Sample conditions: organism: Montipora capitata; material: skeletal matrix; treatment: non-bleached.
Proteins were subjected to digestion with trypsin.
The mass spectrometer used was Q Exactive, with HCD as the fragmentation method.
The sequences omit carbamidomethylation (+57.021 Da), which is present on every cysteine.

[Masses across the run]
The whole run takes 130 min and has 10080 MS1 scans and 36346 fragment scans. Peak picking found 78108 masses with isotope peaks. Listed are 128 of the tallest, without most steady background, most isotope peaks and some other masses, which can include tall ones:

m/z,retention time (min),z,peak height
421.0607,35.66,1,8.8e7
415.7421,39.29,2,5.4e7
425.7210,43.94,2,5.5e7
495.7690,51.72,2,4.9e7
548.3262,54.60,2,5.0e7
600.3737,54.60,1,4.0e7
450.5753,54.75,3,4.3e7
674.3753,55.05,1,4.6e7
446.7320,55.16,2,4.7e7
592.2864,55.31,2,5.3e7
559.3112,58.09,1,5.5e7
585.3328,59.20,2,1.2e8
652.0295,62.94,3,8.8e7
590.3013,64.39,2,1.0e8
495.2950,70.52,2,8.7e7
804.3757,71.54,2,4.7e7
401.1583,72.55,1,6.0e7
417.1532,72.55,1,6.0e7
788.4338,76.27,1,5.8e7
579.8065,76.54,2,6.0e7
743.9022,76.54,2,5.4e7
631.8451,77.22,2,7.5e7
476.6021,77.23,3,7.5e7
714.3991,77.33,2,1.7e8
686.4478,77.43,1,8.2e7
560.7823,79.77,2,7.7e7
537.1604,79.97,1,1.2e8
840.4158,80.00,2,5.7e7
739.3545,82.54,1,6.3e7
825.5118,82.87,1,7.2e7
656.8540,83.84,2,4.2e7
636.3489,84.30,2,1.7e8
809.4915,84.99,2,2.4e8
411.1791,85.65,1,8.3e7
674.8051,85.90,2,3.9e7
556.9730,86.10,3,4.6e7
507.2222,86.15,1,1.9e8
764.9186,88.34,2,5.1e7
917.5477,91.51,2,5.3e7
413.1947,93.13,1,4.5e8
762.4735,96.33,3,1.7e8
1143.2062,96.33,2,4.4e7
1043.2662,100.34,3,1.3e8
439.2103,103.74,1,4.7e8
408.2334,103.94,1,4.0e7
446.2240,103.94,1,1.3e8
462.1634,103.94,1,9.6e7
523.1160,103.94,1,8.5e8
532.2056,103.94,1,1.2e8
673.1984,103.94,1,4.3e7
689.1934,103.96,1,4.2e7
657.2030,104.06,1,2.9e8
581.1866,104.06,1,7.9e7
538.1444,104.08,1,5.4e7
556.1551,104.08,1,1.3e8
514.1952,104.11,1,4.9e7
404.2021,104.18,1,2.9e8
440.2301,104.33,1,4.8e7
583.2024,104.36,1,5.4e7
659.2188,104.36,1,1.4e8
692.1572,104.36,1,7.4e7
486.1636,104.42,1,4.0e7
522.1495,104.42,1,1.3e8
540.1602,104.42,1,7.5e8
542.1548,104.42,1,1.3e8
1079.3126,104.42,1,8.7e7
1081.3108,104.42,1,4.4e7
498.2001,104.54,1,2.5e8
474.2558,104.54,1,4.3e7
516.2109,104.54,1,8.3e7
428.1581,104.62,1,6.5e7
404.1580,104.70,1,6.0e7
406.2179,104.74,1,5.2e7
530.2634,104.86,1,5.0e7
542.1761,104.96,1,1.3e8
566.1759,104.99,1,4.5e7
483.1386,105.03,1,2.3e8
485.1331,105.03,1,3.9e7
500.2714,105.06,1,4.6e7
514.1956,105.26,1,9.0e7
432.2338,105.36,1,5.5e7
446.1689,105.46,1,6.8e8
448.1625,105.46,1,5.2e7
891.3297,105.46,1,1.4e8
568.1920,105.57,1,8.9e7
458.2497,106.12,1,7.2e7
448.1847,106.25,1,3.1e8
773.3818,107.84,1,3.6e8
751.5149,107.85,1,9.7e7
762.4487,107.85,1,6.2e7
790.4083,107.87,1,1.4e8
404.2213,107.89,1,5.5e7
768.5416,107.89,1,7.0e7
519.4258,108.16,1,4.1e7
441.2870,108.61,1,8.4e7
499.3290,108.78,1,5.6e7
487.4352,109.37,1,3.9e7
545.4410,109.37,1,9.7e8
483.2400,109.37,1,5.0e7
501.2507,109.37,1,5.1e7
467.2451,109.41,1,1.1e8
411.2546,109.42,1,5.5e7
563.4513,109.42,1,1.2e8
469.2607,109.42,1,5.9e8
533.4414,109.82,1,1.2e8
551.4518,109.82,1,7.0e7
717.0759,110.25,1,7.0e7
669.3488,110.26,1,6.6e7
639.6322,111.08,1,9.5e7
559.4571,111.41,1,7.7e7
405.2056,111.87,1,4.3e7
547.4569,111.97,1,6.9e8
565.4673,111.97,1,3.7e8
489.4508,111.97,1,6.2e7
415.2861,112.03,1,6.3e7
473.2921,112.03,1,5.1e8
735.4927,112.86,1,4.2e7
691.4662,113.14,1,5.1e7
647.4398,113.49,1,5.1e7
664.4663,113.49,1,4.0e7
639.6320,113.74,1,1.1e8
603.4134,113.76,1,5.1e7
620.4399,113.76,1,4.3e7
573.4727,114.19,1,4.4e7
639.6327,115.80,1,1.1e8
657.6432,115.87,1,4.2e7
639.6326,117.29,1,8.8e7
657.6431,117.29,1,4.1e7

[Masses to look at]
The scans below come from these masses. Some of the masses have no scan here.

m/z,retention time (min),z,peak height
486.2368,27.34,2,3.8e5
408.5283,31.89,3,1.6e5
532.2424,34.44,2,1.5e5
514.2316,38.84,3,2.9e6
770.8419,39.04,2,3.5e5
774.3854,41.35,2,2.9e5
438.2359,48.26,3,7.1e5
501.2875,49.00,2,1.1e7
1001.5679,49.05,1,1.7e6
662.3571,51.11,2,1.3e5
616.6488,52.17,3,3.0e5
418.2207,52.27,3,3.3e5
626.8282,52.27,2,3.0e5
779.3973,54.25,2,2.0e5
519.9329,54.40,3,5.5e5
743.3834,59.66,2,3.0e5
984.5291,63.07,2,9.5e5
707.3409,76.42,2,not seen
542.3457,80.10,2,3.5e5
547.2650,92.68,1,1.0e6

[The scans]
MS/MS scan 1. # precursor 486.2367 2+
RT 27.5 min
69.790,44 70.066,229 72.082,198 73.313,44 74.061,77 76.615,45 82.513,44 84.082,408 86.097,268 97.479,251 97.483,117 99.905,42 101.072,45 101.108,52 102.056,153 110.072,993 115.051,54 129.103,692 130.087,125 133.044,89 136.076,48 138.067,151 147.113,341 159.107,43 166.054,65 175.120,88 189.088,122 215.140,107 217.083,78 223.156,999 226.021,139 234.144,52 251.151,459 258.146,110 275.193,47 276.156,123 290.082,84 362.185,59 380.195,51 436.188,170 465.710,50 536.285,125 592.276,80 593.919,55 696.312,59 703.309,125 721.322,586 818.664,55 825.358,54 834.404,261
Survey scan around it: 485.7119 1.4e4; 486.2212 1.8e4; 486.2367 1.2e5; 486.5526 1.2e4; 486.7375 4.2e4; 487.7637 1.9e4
Proposed peptide: HIEGVCEK [confident, 99%]
Annotation: 72.08: immonium V, 84.08: immonium K-NH3, 86.10: immonium L/I, 101.11: immonium K, 102.06: immonium E, 110.07: immonium H, 129.10: y1-H2O, 130.09: y1-NH3, 133.04: immonium C(cam), 147.11: y1, 223.16: a2, 251.15: b2, 258.15: y2-H2O, 276.16: y2, 290.08: internal-CE, 362.19: b3-H2O, 380.20: b3, 436.19: y3, 536.29: b5, 592.28: y5, 696.31: b6, 703.31: y6-H2O, 721.32: y6, 825.36: b7, 834.40: y7

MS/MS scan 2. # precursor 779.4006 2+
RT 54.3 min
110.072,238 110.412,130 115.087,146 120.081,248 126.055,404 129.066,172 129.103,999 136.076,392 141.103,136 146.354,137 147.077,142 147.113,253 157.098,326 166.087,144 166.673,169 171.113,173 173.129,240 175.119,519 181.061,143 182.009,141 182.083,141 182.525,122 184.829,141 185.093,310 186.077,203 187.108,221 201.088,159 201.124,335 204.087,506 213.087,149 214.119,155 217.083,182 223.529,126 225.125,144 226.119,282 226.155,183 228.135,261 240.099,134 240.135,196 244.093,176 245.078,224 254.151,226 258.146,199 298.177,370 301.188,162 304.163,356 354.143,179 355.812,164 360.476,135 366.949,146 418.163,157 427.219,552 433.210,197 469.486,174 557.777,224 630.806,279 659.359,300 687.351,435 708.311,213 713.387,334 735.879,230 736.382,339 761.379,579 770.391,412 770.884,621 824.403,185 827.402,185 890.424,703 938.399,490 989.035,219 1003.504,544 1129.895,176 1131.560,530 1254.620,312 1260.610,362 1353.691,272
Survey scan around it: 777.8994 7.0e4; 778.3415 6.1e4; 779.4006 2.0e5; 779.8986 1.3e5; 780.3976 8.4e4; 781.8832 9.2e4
Proposed peptide: SPLEQLEAEKEER [fairly confident, 90%]
Annotation: 157.10: a2, 175.12: y1, 185.09: b2, 298.18: b3, 304.16: y2, 427.22: b4, 557.78: y9-NH3++, 630.81: y10++, 687.35: y11++, 735.88: y12++, 736.38: y12++ 13C, 761.38: y6, 770.39: parent-H2O++, 770.88: parent-NH3++, 890.42: y7, 1003.50: y8, 1131.56: y9, 1254.62: b11, 1260.61: y10

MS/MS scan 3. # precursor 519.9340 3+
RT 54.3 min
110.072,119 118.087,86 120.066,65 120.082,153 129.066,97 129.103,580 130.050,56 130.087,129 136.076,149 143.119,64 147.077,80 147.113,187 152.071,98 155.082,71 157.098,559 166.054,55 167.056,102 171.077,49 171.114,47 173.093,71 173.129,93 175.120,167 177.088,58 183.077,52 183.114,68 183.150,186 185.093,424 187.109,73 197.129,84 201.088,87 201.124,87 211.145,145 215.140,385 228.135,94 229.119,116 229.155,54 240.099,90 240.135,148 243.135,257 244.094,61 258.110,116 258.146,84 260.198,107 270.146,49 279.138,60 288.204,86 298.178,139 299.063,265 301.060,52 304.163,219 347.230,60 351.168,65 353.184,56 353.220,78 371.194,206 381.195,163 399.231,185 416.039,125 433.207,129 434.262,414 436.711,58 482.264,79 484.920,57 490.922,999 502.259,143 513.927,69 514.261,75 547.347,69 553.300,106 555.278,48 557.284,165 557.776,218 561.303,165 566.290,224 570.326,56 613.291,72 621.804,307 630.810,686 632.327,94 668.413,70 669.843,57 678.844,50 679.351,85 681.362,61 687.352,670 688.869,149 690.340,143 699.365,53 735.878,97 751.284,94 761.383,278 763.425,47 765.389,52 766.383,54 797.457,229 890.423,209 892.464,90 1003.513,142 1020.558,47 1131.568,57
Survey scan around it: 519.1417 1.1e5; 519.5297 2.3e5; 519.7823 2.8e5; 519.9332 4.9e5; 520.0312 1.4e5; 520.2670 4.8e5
The same neutral mass as scan 2, in a different charge state and at about the same time. Shared peaks include that scan's y2, y6, y7, y8, y9, y10++, y11++ and y12++.
Proposed peptide: SPLEQLEAEKEER [confident, 99%]
Annotation: 157.10: a2, 175.12: y1, 185.09: b2, 298.18: b3, 304.16: y2, 353.18: internal-LEQ-H2O, 371.19: internal-LEQ, 381.20: y6++, 433.21: y3, 436.71: y7-H2O++, 490.92: y12+++, 502.26: y8++, 513.93: parent-H2O+++, 514.26: parent-NH3+++, 555.28: b5, 557.28: y9-H2O++, 557.78: y9-NH3++, 561.30: y4, 566.29: y9++, 621.80: y10-H2O++, 630.81: y10++, 678.84: y11-NH3++, 687.35: y11++, 690.34: y5, 735.88: y12++, 761.38: y6, 890.42: y7, 1003.51: y8, 1131.57: y9

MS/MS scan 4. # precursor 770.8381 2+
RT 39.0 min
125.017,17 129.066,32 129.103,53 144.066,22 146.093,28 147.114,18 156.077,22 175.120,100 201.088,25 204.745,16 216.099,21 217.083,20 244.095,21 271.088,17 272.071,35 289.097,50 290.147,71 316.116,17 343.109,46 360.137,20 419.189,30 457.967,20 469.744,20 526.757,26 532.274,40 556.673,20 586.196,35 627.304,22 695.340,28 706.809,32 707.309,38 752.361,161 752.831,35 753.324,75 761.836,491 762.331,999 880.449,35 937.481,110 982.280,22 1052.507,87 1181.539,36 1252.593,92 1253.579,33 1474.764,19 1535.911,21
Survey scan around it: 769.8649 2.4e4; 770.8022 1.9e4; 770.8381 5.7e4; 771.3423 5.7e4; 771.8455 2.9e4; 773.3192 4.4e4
Proposed peptide: QCAEDGKGYLEDR [fairly confident, 90%]
Annotation: 175.12: y1, 201.09: internal-AE, 271.09: b2-H2O, 272.07: b2-NH3, 289.10: b2, 290.15: y2, 316.12: internal-AED, 343.11: b3-NH3, 360.14: b3, 419.19: y3, 526.76: y9++, 532.27: y4, 586.20: b5-H2O, 695.34: y5, 706.81: y12++, 707.31: y12++ 13C, 752.36: y6, 761.84: parent-H2O++, 762.33: parent-NH3++, 880.45: y7, 937.48: y8, 1052.51: y9, 1181.54: y10, 1252.59: y11

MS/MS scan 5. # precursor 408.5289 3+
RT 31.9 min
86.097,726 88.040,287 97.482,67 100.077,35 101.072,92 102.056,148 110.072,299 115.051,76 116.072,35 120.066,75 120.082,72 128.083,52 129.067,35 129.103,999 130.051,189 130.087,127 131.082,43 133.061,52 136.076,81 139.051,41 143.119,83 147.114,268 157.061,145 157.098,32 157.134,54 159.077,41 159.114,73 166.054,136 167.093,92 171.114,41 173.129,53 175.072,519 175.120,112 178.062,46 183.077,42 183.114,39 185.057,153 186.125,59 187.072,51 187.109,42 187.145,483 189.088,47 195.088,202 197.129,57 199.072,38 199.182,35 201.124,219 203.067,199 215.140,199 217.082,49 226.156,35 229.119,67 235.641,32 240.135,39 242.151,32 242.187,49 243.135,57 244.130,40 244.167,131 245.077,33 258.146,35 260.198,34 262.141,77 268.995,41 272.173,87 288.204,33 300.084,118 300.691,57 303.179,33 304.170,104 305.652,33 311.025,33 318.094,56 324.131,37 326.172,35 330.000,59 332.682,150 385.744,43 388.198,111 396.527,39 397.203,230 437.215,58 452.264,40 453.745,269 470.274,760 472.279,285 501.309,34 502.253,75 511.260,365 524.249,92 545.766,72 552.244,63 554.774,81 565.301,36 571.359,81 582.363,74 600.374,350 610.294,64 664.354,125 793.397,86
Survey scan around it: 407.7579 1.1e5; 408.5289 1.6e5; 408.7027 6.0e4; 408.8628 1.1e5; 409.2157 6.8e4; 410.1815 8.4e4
Proposed peptide: DSDLEGHPTPR [confident, 98%]
Annotation: 86.10: immonium L/I, 88.04: a1, 102.06: immonium E, 110.07: immonium H, 159.08: internal-EG-CO, 167.09: internal-GH-CO, 175.07: a2, 175.12: y1, 185.06: b2-H2O, 187.07: internal-EG, 195.09: internal-GH, 201.12: internal-DL-CO, 203.07: b2, 215.14: internal-LE-CO, 229.12: internal-DL, 235.64: y4++, 243.14: internal-LE, 272.17: y2, 300.08: b3-H2O, 304.17: y5++, 318.09: b3, 324.13: internal-EGH, 332.68: y6++, 388.20: y7-H2O++, 397.20: y7++, 437.22: internal-LEGH, 452.26: y4-H2O, 453.75: y8++, 470.27: y4, 502.25: y9-H2O++, 511.26: y9++, 545.77: y10-H2O++, 554.77: y10++, 664.35: y6, 793.40: y7

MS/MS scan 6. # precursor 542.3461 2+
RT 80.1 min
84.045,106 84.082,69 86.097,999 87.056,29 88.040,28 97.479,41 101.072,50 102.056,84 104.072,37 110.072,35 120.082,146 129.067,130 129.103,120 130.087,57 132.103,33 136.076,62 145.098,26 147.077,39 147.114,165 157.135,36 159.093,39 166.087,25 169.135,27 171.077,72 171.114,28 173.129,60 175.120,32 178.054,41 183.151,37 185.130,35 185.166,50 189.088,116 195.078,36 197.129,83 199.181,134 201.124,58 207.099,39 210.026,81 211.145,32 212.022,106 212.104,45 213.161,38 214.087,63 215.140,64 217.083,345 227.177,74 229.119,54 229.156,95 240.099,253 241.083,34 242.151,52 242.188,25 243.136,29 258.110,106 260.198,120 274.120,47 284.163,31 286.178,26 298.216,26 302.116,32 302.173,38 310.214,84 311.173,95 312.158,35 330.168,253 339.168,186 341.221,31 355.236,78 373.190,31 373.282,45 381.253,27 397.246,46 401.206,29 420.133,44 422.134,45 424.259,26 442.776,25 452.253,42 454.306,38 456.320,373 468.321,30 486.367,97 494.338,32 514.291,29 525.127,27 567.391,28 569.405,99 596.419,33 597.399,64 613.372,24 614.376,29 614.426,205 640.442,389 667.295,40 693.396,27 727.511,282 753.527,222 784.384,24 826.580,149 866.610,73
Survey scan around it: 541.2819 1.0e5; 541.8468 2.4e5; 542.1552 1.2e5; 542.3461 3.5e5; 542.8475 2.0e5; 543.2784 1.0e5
Proposed peptide: EQVIQLLLK [confident, 99%]
Annotation: 84.05: immonium E-H2O, 84.08: immonium K-NH3, 86.10: immonium L/I, 101.07: immonium Q, 102.06: a1, 129.10: y1-H2O, 130.09: y1-NH3, 147.11: y1, 240.10: b2-H2O, 241.08: b2-NH3, 242.19: y2-H2O, 258.11: b2, 260.20: y2, 339.17: b3-H2O, 341.22: internal-QVI, 355.24: internal-IQL, 373.28: y3, 452.25: b4-H2O, 454.31: internal-VIQL, 468.32: internal-IQLL, 486.37: y4, 597.40: y5-NH3, 614.43: y5, 693.40: b6-H2O, 727.51: y6, 826.58: y7

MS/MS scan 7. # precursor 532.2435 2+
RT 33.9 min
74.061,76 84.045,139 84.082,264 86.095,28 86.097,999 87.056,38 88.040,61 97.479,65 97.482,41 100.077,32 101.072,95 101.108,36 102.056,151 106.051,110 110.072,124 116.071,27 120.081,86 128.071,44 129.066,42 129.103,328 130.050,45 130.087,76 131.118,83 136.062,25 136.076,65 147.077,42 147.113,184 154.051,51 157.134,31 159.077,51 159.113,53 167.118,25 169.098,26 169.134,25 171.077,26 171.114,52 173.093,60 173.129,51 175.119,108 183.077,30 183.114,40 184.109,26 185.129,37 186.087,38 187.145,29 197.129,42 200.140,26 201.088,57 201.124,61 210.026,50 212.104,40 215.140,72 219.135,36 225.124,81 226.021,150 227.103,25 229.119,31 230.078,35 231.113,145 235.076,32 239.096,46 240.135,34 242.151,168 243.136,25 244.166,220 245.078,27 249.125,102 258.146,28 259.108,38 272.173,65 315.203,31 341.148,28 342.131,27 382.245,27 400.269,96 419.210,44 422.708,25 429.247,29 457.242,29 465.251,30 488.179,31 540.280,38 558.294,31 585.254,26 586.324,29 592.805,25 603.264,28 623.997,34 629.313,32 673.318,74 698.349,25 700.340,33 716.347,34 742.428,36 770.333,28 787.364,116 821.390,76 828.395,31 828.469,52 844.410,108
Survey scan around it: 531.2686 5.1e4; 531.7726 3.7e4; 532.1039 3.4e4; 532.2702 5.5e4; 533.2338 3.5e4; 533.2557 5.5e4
Proposed peptide: EFNDENAPK [confident, 99%]
Annotation: 84.05: immonium E-H2O, 84.08: immonium K-NH3, 87.06: immonium N, 88.04: immonium D, 101.11: immonium K, 102.06: a1, 120.08: immonium F, 129.10: y1-H2O, 130.09: y1-NH3, 147.11: y1, 244.17: y2, 249.13: a2, 259.11: b2-H2O, 315.20: y3, 429.25: y4, 488.18: b4-H2O, 540.28: y5-H2O, 558.29: y5, 673.32: y6, 770.33: y7-NH3, 787.36: y7

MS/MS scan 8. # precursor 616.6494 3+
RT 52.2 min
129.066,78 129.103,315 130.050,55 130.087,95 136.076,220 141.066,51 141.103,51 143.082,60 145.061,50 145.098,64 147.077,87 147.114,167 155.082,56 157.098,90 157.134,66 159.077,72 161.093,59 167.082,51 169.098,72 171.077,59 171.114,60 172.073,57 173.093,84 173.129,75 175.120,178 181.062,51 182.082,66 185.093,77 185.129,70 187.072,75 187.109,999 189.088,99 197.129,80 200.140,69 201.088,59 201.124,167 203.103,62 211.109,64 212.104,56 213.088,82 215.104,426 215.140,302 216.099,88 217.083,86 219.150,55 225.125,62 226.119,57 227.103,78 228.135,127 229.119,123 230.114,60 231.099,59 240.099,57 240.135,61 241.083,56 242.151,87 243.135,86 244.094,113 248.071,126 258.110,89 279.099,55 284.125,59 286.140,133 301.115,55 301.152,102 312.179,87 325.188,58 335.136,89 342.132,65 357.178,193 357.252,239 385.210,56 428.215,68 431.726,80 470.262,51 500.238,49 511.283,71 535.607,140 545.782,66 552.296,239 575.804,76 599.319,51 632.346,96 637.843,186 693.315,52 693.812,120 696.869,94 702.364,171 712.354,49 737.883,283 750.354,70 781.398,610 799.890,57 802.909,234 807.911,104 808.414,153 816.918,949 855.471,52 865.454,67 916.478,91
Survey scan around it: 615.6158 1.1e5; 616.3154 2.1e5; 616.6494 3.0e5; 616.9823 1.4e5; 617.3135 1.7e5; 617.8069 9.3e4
Proposed peptide: DVASAEALLDRHQEHR selected as M+1 [confident, 99%]
Annotation: 175.12: y1, 187.11: a2, 212.10: internal-ASA-H2O, 215.10: b2, 230.11: internal-ASA, 286.14: b3, 312.18: y2, 385.21: internal-AEAL, 431.73: y6++, 545.78: y8++, 637.84: y10++, 702.36: y11++, 737.88: y12++, 781.40: y13++, 807.91: y14-H2O++, 808.41: y14-H2O++ 13C, 816.92: y14++

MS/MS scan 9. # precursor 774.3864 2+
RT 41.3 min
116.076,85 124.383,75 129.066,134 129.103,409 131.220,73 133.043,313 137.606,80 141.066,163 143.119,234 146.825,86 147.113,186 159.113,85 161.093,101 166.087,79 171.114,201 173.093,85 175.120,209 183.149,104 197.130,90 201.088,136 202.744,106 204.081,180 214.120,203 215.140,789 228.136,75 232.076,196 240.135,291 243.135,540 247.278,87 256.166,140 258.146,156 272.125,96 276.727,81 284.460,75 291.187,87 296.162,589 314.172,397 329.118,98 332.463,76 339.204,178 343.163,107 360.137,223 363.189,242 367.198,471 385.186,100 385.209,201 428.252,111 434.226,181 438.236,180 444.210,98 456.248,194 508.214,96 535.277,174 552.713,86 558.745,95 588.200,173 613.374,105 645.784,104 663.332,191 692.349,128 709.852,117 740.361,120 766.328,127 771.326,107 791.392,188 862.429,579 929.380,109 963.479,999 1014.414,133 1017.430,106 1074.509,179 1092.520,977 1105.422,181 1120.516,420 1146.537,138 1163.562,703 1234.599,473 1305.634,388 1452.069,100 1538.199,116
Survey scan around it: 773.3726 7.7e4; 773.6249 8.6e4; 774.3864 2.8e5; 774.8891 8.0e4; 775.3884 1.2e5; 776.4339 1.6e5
Proposed peptide: EIAAAETAQQTASEK [confident, 99%]
Annotation: 129.10: y1-H2O, 147.11: y1, 173.09: internal-TA, 201.09: internal-AE, 214.12: internal-AAA, 215.14: a2, 243.14: b2, 256.17: internal-IAA, 258.15: y2-H2O, 272.13: internal-AAE, 296.16: b3-H2O, 314.17: b3, 343.16: internal-AAAE, 363.19: y3, 367.20: b4-H2O, 385.21: b4, 428.25: a5, 434.23: y4, 438.24: b5-H2O, 456.25: b5, 535.28: y5, 663.33: y6, 791.39: y7, 862.43: y8, 963.48: y9, 1074.51: y10-H2O, 1092.52: y10, 1146.54: y11-NH3, 1163.56: y11, 1234.60: y12, 1305.63: y13

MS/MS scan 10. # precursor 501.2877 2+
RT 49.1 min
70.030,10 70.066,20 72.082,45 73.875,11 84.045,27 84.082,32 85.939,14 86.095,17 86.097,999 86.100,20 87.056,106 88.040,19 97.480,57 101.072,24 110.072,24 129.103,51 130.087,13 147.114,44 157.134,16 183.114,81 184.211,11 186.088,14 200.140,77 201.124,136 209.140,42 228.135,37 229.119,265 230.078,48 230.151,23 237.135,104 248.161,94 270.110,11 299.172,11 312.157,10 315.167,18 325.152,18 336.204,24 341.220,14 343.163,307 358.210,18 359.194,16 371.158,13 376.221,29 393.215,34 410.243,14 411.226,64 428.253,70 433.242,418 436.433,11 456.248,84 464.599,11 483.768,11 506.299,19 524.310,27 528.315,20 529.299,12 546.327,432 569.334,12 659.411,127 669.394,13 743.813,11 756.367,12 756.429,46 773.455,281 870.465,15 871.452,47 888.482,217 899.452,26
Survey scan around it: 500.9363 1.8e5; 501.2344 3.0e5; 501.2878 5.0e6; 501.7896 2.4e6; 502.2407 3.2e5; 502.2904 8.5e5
Proposed peptide: IDNLVAQTK [confident, 99%]
Annotation: 72.08: immonium V, 84.05: immonium Q-NH3, 84.08: immonium K-NH3, 86.10: immonium L/I, 87.06: immonium N, 88.04: immonium D, 101.07: immonium Q, 129.10: y1-H2O, 130.09: y1-NH3, 147.11: y1, 200.14: internal-NL-CO, 201.12: a2, 228.14: internal-NL, 229.12: b2, 230.08: internal-DN, 230.15: y2-H2O, 248.16: y2, 299.17: internal-VAQ, 315.17: a3, 325.15: b3-H2O, 343.16: b3, 358.21: y3-H2O, 359.19: y3-NH3, 376.22: y3, 428.25: a4, 456.25: b4, 528.32: y5-H2O, 529.30: y5-NH3, 546.33: y5, 659.41: y6, 756.43: y7-NH3, 773.46: y7, 870.47: y8-H2O, 871.45: y8-NH3, 888.48: y8

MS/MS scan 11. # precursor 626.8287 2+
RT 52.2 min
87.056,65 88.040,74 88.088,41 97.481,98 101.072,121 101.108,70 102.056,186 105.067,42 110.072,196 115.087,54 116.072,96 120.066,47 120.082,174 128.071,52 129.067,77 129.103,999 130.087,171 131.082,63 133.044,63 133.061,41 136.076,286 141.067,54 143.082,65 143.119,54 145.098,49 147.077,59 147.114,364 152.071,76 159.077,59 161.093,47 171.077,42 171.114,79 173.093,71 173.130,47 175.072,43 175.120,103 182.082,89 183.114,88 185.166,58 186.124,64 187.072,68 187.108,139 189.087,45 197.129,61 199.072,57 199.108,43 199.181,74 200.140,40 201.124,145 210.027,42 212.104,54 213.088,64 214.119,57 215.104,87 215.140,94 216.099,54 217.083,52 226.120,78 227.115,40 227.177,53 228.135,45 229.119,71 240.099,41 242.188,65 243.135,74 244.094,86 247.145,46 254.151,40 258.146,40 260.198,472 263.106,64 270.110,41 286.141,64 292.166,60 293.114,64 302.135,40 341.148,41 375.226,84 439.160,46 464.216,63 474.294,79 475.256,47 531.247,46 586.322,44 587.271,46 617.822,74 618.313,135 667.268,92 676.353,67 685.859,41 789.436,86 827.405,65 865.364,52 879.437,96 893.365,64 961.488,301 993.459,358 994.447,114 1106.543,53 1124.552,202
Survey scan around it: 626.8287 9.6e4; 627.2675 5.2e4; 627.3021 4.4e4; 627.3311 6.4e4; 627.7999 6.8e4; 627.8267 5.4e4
Proposed peptide: KYGDISDVDLK [confident, 99%]
Annotation: 88.04: immonium D, 101.11: a1, 129.10: y1-H2O, 130.09: y1-NH3, 136.08: immonium Y, 147.11: y1, 242.19: y2-H2O, 260.20: y2, 286.14: internal-GDI, 292.17: b2, 302.14: internal-SDV, 375.23: y3, 464.22: b4, 474.29: y4, 617.82: parent-H2O++, 618.31: parent-NH3++, 676.35: y6, 789.44: y7, 961.49: y9, 993.46: b9, 1106.54: b10, 1124.55: y10

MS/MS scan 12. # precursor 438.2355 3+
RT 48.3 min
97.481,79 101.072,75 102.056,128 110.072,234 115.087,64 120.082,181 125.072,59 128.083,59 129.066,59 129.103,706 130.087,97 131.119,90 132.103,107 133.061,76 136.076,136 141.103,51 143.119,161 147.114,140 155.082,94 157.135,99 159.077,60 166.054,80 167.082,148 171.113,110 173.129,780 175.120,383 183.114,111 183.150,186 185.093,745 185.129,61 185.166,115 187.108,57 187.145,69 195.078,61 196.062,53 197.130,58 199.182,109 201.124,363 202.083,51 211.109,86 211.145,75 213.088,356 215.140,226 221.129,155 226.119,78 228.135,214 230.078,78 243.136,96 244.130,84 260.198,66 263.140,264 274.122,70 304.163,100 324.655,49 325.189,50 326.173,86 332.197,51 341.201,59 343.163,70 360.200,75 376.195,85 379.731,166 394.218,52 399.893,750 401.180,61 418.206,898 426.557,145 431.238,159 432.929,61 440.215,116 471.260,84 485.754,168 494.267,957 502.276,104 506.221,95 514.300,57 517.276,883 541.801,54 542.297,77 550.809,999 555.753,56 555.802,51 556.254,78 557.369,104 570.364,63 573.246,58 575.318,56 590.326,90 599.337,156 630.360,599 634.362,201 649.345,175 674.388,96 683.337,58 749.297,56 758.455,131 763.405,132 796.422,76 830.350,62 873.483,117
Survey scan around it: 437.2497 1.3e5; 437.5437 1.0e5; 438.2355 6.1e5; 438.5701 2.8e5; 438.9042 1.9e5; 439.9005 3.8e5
Proposed peptide: DPLNDKLVNER [confident, 99%]
Annotation: 102.06: immonium E, 175.12: y1, 183.15: internal-PL-CO, 185.09: a2, 195.08: b2-H2O, 202.08: internal-ND-CO, 211.15: internal-PL, 213.09: b2, 228.14: internal-LN, 230.08: internal-ND, 244.13: internal-DK, 304.16: y2, 325.19: internal-PLN, 326.17: b3, 343.16: internal-LND, 379.73: y6++, 399.89: y10+++, 401.18: y3-NH3, 418.21: y3, 440.22: b4, 471.26: internal-LNDK, 485.75: y8-NH3++, 494.27: y8++, 517.28: y4, 541.80: y9-H2O++, 542.30: y9-NH3++, 550.81: y9++, 590.33: y10-H2O++, 599.34: y10++, 630.36: y5, 683.34: b6, 758.46: y6, 796.42: b7, 873.48: y7

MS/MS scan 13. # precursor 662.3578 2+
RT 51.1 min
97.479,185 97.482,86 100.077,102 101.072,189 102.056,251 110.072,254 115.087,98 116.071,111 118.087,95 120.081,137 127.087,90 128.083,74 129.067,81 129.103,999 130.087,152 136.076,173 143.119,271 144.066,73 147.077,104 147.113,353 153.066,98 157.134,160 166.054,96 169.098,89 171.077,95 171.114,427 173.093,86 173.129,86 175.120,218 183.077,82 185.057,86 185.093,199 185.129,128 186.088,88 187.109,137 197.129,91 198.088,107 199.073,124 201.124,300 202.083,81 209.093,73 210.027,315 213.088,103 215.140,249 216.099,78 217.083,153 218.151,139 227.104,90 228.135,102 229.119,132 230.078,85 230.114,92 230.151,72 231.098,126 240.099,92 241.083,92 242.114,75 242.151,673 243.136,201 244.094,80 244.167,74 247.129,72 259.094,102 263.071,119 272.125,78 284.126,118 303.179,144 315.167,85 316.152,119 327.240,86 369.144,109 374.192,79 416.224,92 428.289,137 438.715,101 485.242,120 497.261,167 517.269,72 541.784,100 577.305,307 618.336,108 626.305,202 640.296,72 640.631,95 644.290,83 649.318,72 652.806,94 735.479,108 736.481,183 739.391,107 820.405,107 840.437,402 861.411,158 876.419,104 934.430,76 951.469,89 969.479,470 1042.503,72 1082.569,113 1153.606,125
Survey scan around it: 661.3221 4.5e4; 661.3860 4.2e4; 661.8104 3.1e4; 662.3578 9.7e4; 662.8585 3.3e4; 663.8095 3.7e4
Proposed peptide: AVALETLEGHQR [confident, 99%]
Annotation: 101.07: immonium Q, 102.06: immonium E, 110.07: immonium H, 143.12: a2, 171.11: b2, 175.12: y1, 242.15: b3, 303.18: y2, 485.24: y8++, 497.26: y4, 541.78: y9++, 577.31: y10++, 626.31: y5, 739.39: y6, 840.44: y7, 951.47: y8-H2O, 969.48: y8, 1082.57: y9, 1153.61: y10

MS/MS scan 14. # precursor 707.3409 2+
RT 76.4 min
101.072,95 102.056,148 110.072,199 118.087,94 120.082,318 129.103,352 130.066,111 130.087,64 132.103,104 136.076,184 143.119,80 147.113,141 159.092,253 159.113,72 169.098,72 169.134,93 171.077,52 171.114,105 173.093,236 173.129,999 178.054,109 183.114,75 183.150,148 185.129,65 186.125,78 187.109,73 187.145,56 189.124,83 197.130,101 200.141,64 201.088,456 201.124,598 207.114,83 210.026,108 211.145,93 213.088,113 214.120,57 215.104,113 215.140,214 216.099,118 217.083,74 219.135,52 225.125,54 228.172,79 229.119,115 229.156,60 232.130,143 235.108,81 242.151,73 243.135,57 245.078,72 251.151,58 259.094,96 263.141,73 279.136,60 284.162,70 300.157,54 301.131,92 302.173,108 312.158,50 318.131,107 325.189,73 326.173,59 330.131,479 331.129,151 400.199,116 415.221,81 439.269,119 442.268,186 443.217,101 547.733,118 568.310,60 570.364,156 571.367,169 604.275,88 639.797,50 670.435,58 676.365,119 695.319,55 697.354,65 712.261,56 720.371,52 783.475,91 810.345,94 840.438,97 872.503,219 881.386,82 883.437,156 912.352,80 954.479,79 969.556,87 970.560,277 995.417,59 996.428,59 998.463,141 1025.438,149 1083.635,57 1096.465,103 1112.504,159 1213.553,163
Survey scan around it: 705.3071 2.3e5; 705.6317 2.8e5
Proposed peptide: SLTNDWEEHLAV [confident, 99%]
Annotation: 102.06: immonium E, 110.07: immonium H, 118.09: y1, 159.09: immonium W, 171.11: y2-H2O, 173.13: a2, 183.11: b2-H2O, 189.12: y2, 201.12: b2, 284.16: b3-H2O, 302.17: b3, 331.13: internal-TND, 439.27: y4, 547.73: b9-H2O++, 568.31: y5, 604.28: b10-H2O++, 639.80: b11-H2O++, 697.35: y6, 883.44: y7, 998.46: y8, 1112.50: y9, 1213.55: y10

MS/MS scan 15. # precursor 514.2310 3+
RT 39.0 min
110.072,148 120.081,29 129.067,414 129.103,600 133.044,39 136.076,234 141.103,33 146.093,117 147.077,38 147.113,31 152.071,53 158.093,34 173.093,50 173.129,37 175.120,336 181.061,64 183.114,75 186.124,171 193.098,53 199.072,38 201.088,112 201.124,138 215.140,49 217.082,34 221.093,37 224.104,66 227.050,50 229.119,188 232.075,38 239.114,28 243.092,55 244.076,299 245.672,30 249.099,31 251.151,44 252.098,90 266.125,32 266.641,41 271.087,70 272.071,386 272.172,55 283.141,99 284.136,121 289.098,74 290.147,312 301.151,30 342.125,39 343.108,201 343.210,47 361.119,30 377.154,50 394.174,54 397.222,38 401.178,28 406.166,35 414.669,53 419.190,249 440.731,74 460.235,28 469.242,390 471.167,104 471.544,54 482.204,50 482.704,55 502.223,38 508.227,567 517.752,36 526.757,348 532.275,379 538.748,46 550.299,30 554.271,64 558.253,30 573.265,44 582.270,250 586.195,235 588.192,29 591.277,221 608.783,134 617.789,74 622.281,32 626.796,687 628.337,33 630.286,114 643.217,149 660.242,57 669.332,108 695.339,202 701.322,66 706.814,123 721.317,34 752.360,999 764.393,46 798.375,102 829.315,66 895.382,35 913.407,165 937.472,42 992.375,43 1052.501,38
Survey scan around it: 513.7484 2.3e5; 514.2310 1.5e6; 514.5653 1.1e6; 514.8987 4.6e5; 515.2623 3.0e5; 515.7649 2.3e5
Same neutral mass as scan 4, in a different charge state and at about the same time. The peaks in common include scan 4's y3, y4, y5, y6, y8, y9, y9++ and y12++.
Proposed peptide: QCAEDGKGYLEDR [confident, 99%]
Annotation: 133.04: immonium C(cam), 136.08: immonium Y, 158.09: y1-NH3, 173.09: internal-AE-CO, 175.12: y1, 186.12: internal-GK, 193.10: internal-GY-CO, 201.09: internal-AE, 221.09: internal-GY, 232.08: internal-CA, 266.64: y4++, 271.09: b2-H2O, 272.07: b2-NH3, 289.10: b2, 290.15: y2, 301.15: internal-DGK, 342.13: b3-H2O, 343.11: b3-NH3, 361.12: internal-CAE, 401.18: y3-H2O, 414.67: b8-H2O++, 419.19: y3, 440.73: y7++, 460.24: y8-H2O++, 469.24: y8++, 471.17: b4-H2O, 471.54: y12+++, 508.23: parent-H2O+++, 517.75: y9-H2O++, 526.76: y9++, 532.28: y4, 582.27: y10-H2O++, 586.20: b5-H2O, 591.28: y10++, 617.79: y11-H2O++, 626.80: y11++, 643.22: b6-H2O, 695.34: y5, 706.81: y12++, 752.36: y6, 829.32: b8-NH3, 937.47: y8, 992.38: b9-NH3, 1052.50: y9

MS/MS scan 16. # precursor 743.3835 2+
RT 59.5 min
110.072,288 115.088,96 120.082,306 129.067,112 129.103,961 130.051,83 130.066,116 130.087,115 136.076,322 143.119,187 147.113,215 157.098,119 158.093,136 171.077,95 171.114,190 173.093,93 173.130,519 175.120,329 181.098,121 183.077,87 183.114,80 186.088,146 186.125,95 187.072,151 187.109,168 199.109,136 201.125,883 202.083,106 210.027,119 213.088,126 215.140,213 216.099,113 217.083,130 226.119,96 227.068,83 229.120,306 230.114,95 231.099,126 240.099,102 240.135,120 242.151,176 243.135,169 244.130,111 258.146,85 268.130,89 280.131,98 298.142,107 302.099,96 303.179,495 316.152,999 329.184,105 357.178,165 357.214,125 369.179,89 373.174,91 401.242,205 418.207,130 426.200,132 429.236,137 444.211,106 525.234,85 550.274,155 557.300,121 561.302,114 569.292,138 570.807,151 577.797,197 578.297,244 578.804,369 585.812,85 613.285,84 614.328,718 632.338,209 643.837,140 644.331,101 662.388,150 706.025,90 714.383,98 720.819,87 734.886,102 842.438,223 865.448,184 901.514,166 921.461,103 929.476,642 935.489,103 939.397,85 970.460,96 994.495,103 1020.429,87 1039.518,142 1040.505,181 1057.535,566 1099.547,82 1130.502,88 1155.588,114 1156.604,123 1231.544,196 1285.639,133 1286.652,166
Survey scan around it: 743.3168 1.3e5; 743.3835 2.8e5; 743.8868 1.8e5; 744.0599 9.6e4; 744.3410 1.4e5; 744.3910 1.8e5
Proposed peptide: SIDIQSVEPVDQR [confident, 99%]
Annotation: 158.09: y1-NH3, 173.13: a2, 175.12: y1, 183.11: b2-H2O, 201.13: b2, 298.14: b3-H2O, 303.18: y2, 316.15: b3, 329.18: internal-IQS, 357.18: internal-DIQ, 401.24: a4, 418.21: y3, 429.24: b4, 444.21: internal-DIQS, 557.30: b5, 585.81: y10++, 614.33: y5, 644.33: b6, 842.44: y7, 929.48: y8, 1039.52: y9-H2O, 1040.51: y9-NH3, 1057.54: y9, 1285.64: y11, 1286.65: y11 13C

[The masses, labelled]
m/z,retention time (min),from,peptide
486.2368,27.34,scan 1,HIEGVCEK
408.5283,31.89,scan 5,DSDLEGHPTPR
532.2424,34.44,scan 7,EFNDENAPK
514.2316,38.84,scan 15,QCAEDGKGYLEDR
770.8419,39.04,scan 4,QCAEDGKGYLEDR
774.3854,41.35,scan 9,EIAAAETAQQTASEK
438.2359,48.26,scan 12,DPLNDKLVNER
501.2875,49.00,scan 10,IDNLVAQTK
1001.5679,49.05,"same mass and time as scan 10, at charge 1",IDNLVAQTK
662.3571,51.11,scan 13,AVALETLEGHQR
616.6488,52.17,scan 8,DVASAEALLDRHQEHR selected as M+1
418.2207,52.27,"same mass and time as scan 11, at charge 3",KYGDISDVDLK
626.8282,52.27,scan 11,KYGDISDVDLK
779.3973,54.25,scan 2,SPLEQLEAEKEER
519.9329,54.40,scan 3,SPLEQLEAEKEER
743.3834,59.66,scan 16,SIDIQSVEPVDQR
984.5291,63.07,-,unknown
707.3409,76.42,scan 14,SLTNDWEEHLAV
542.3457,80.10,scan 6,EQVIQLLLK
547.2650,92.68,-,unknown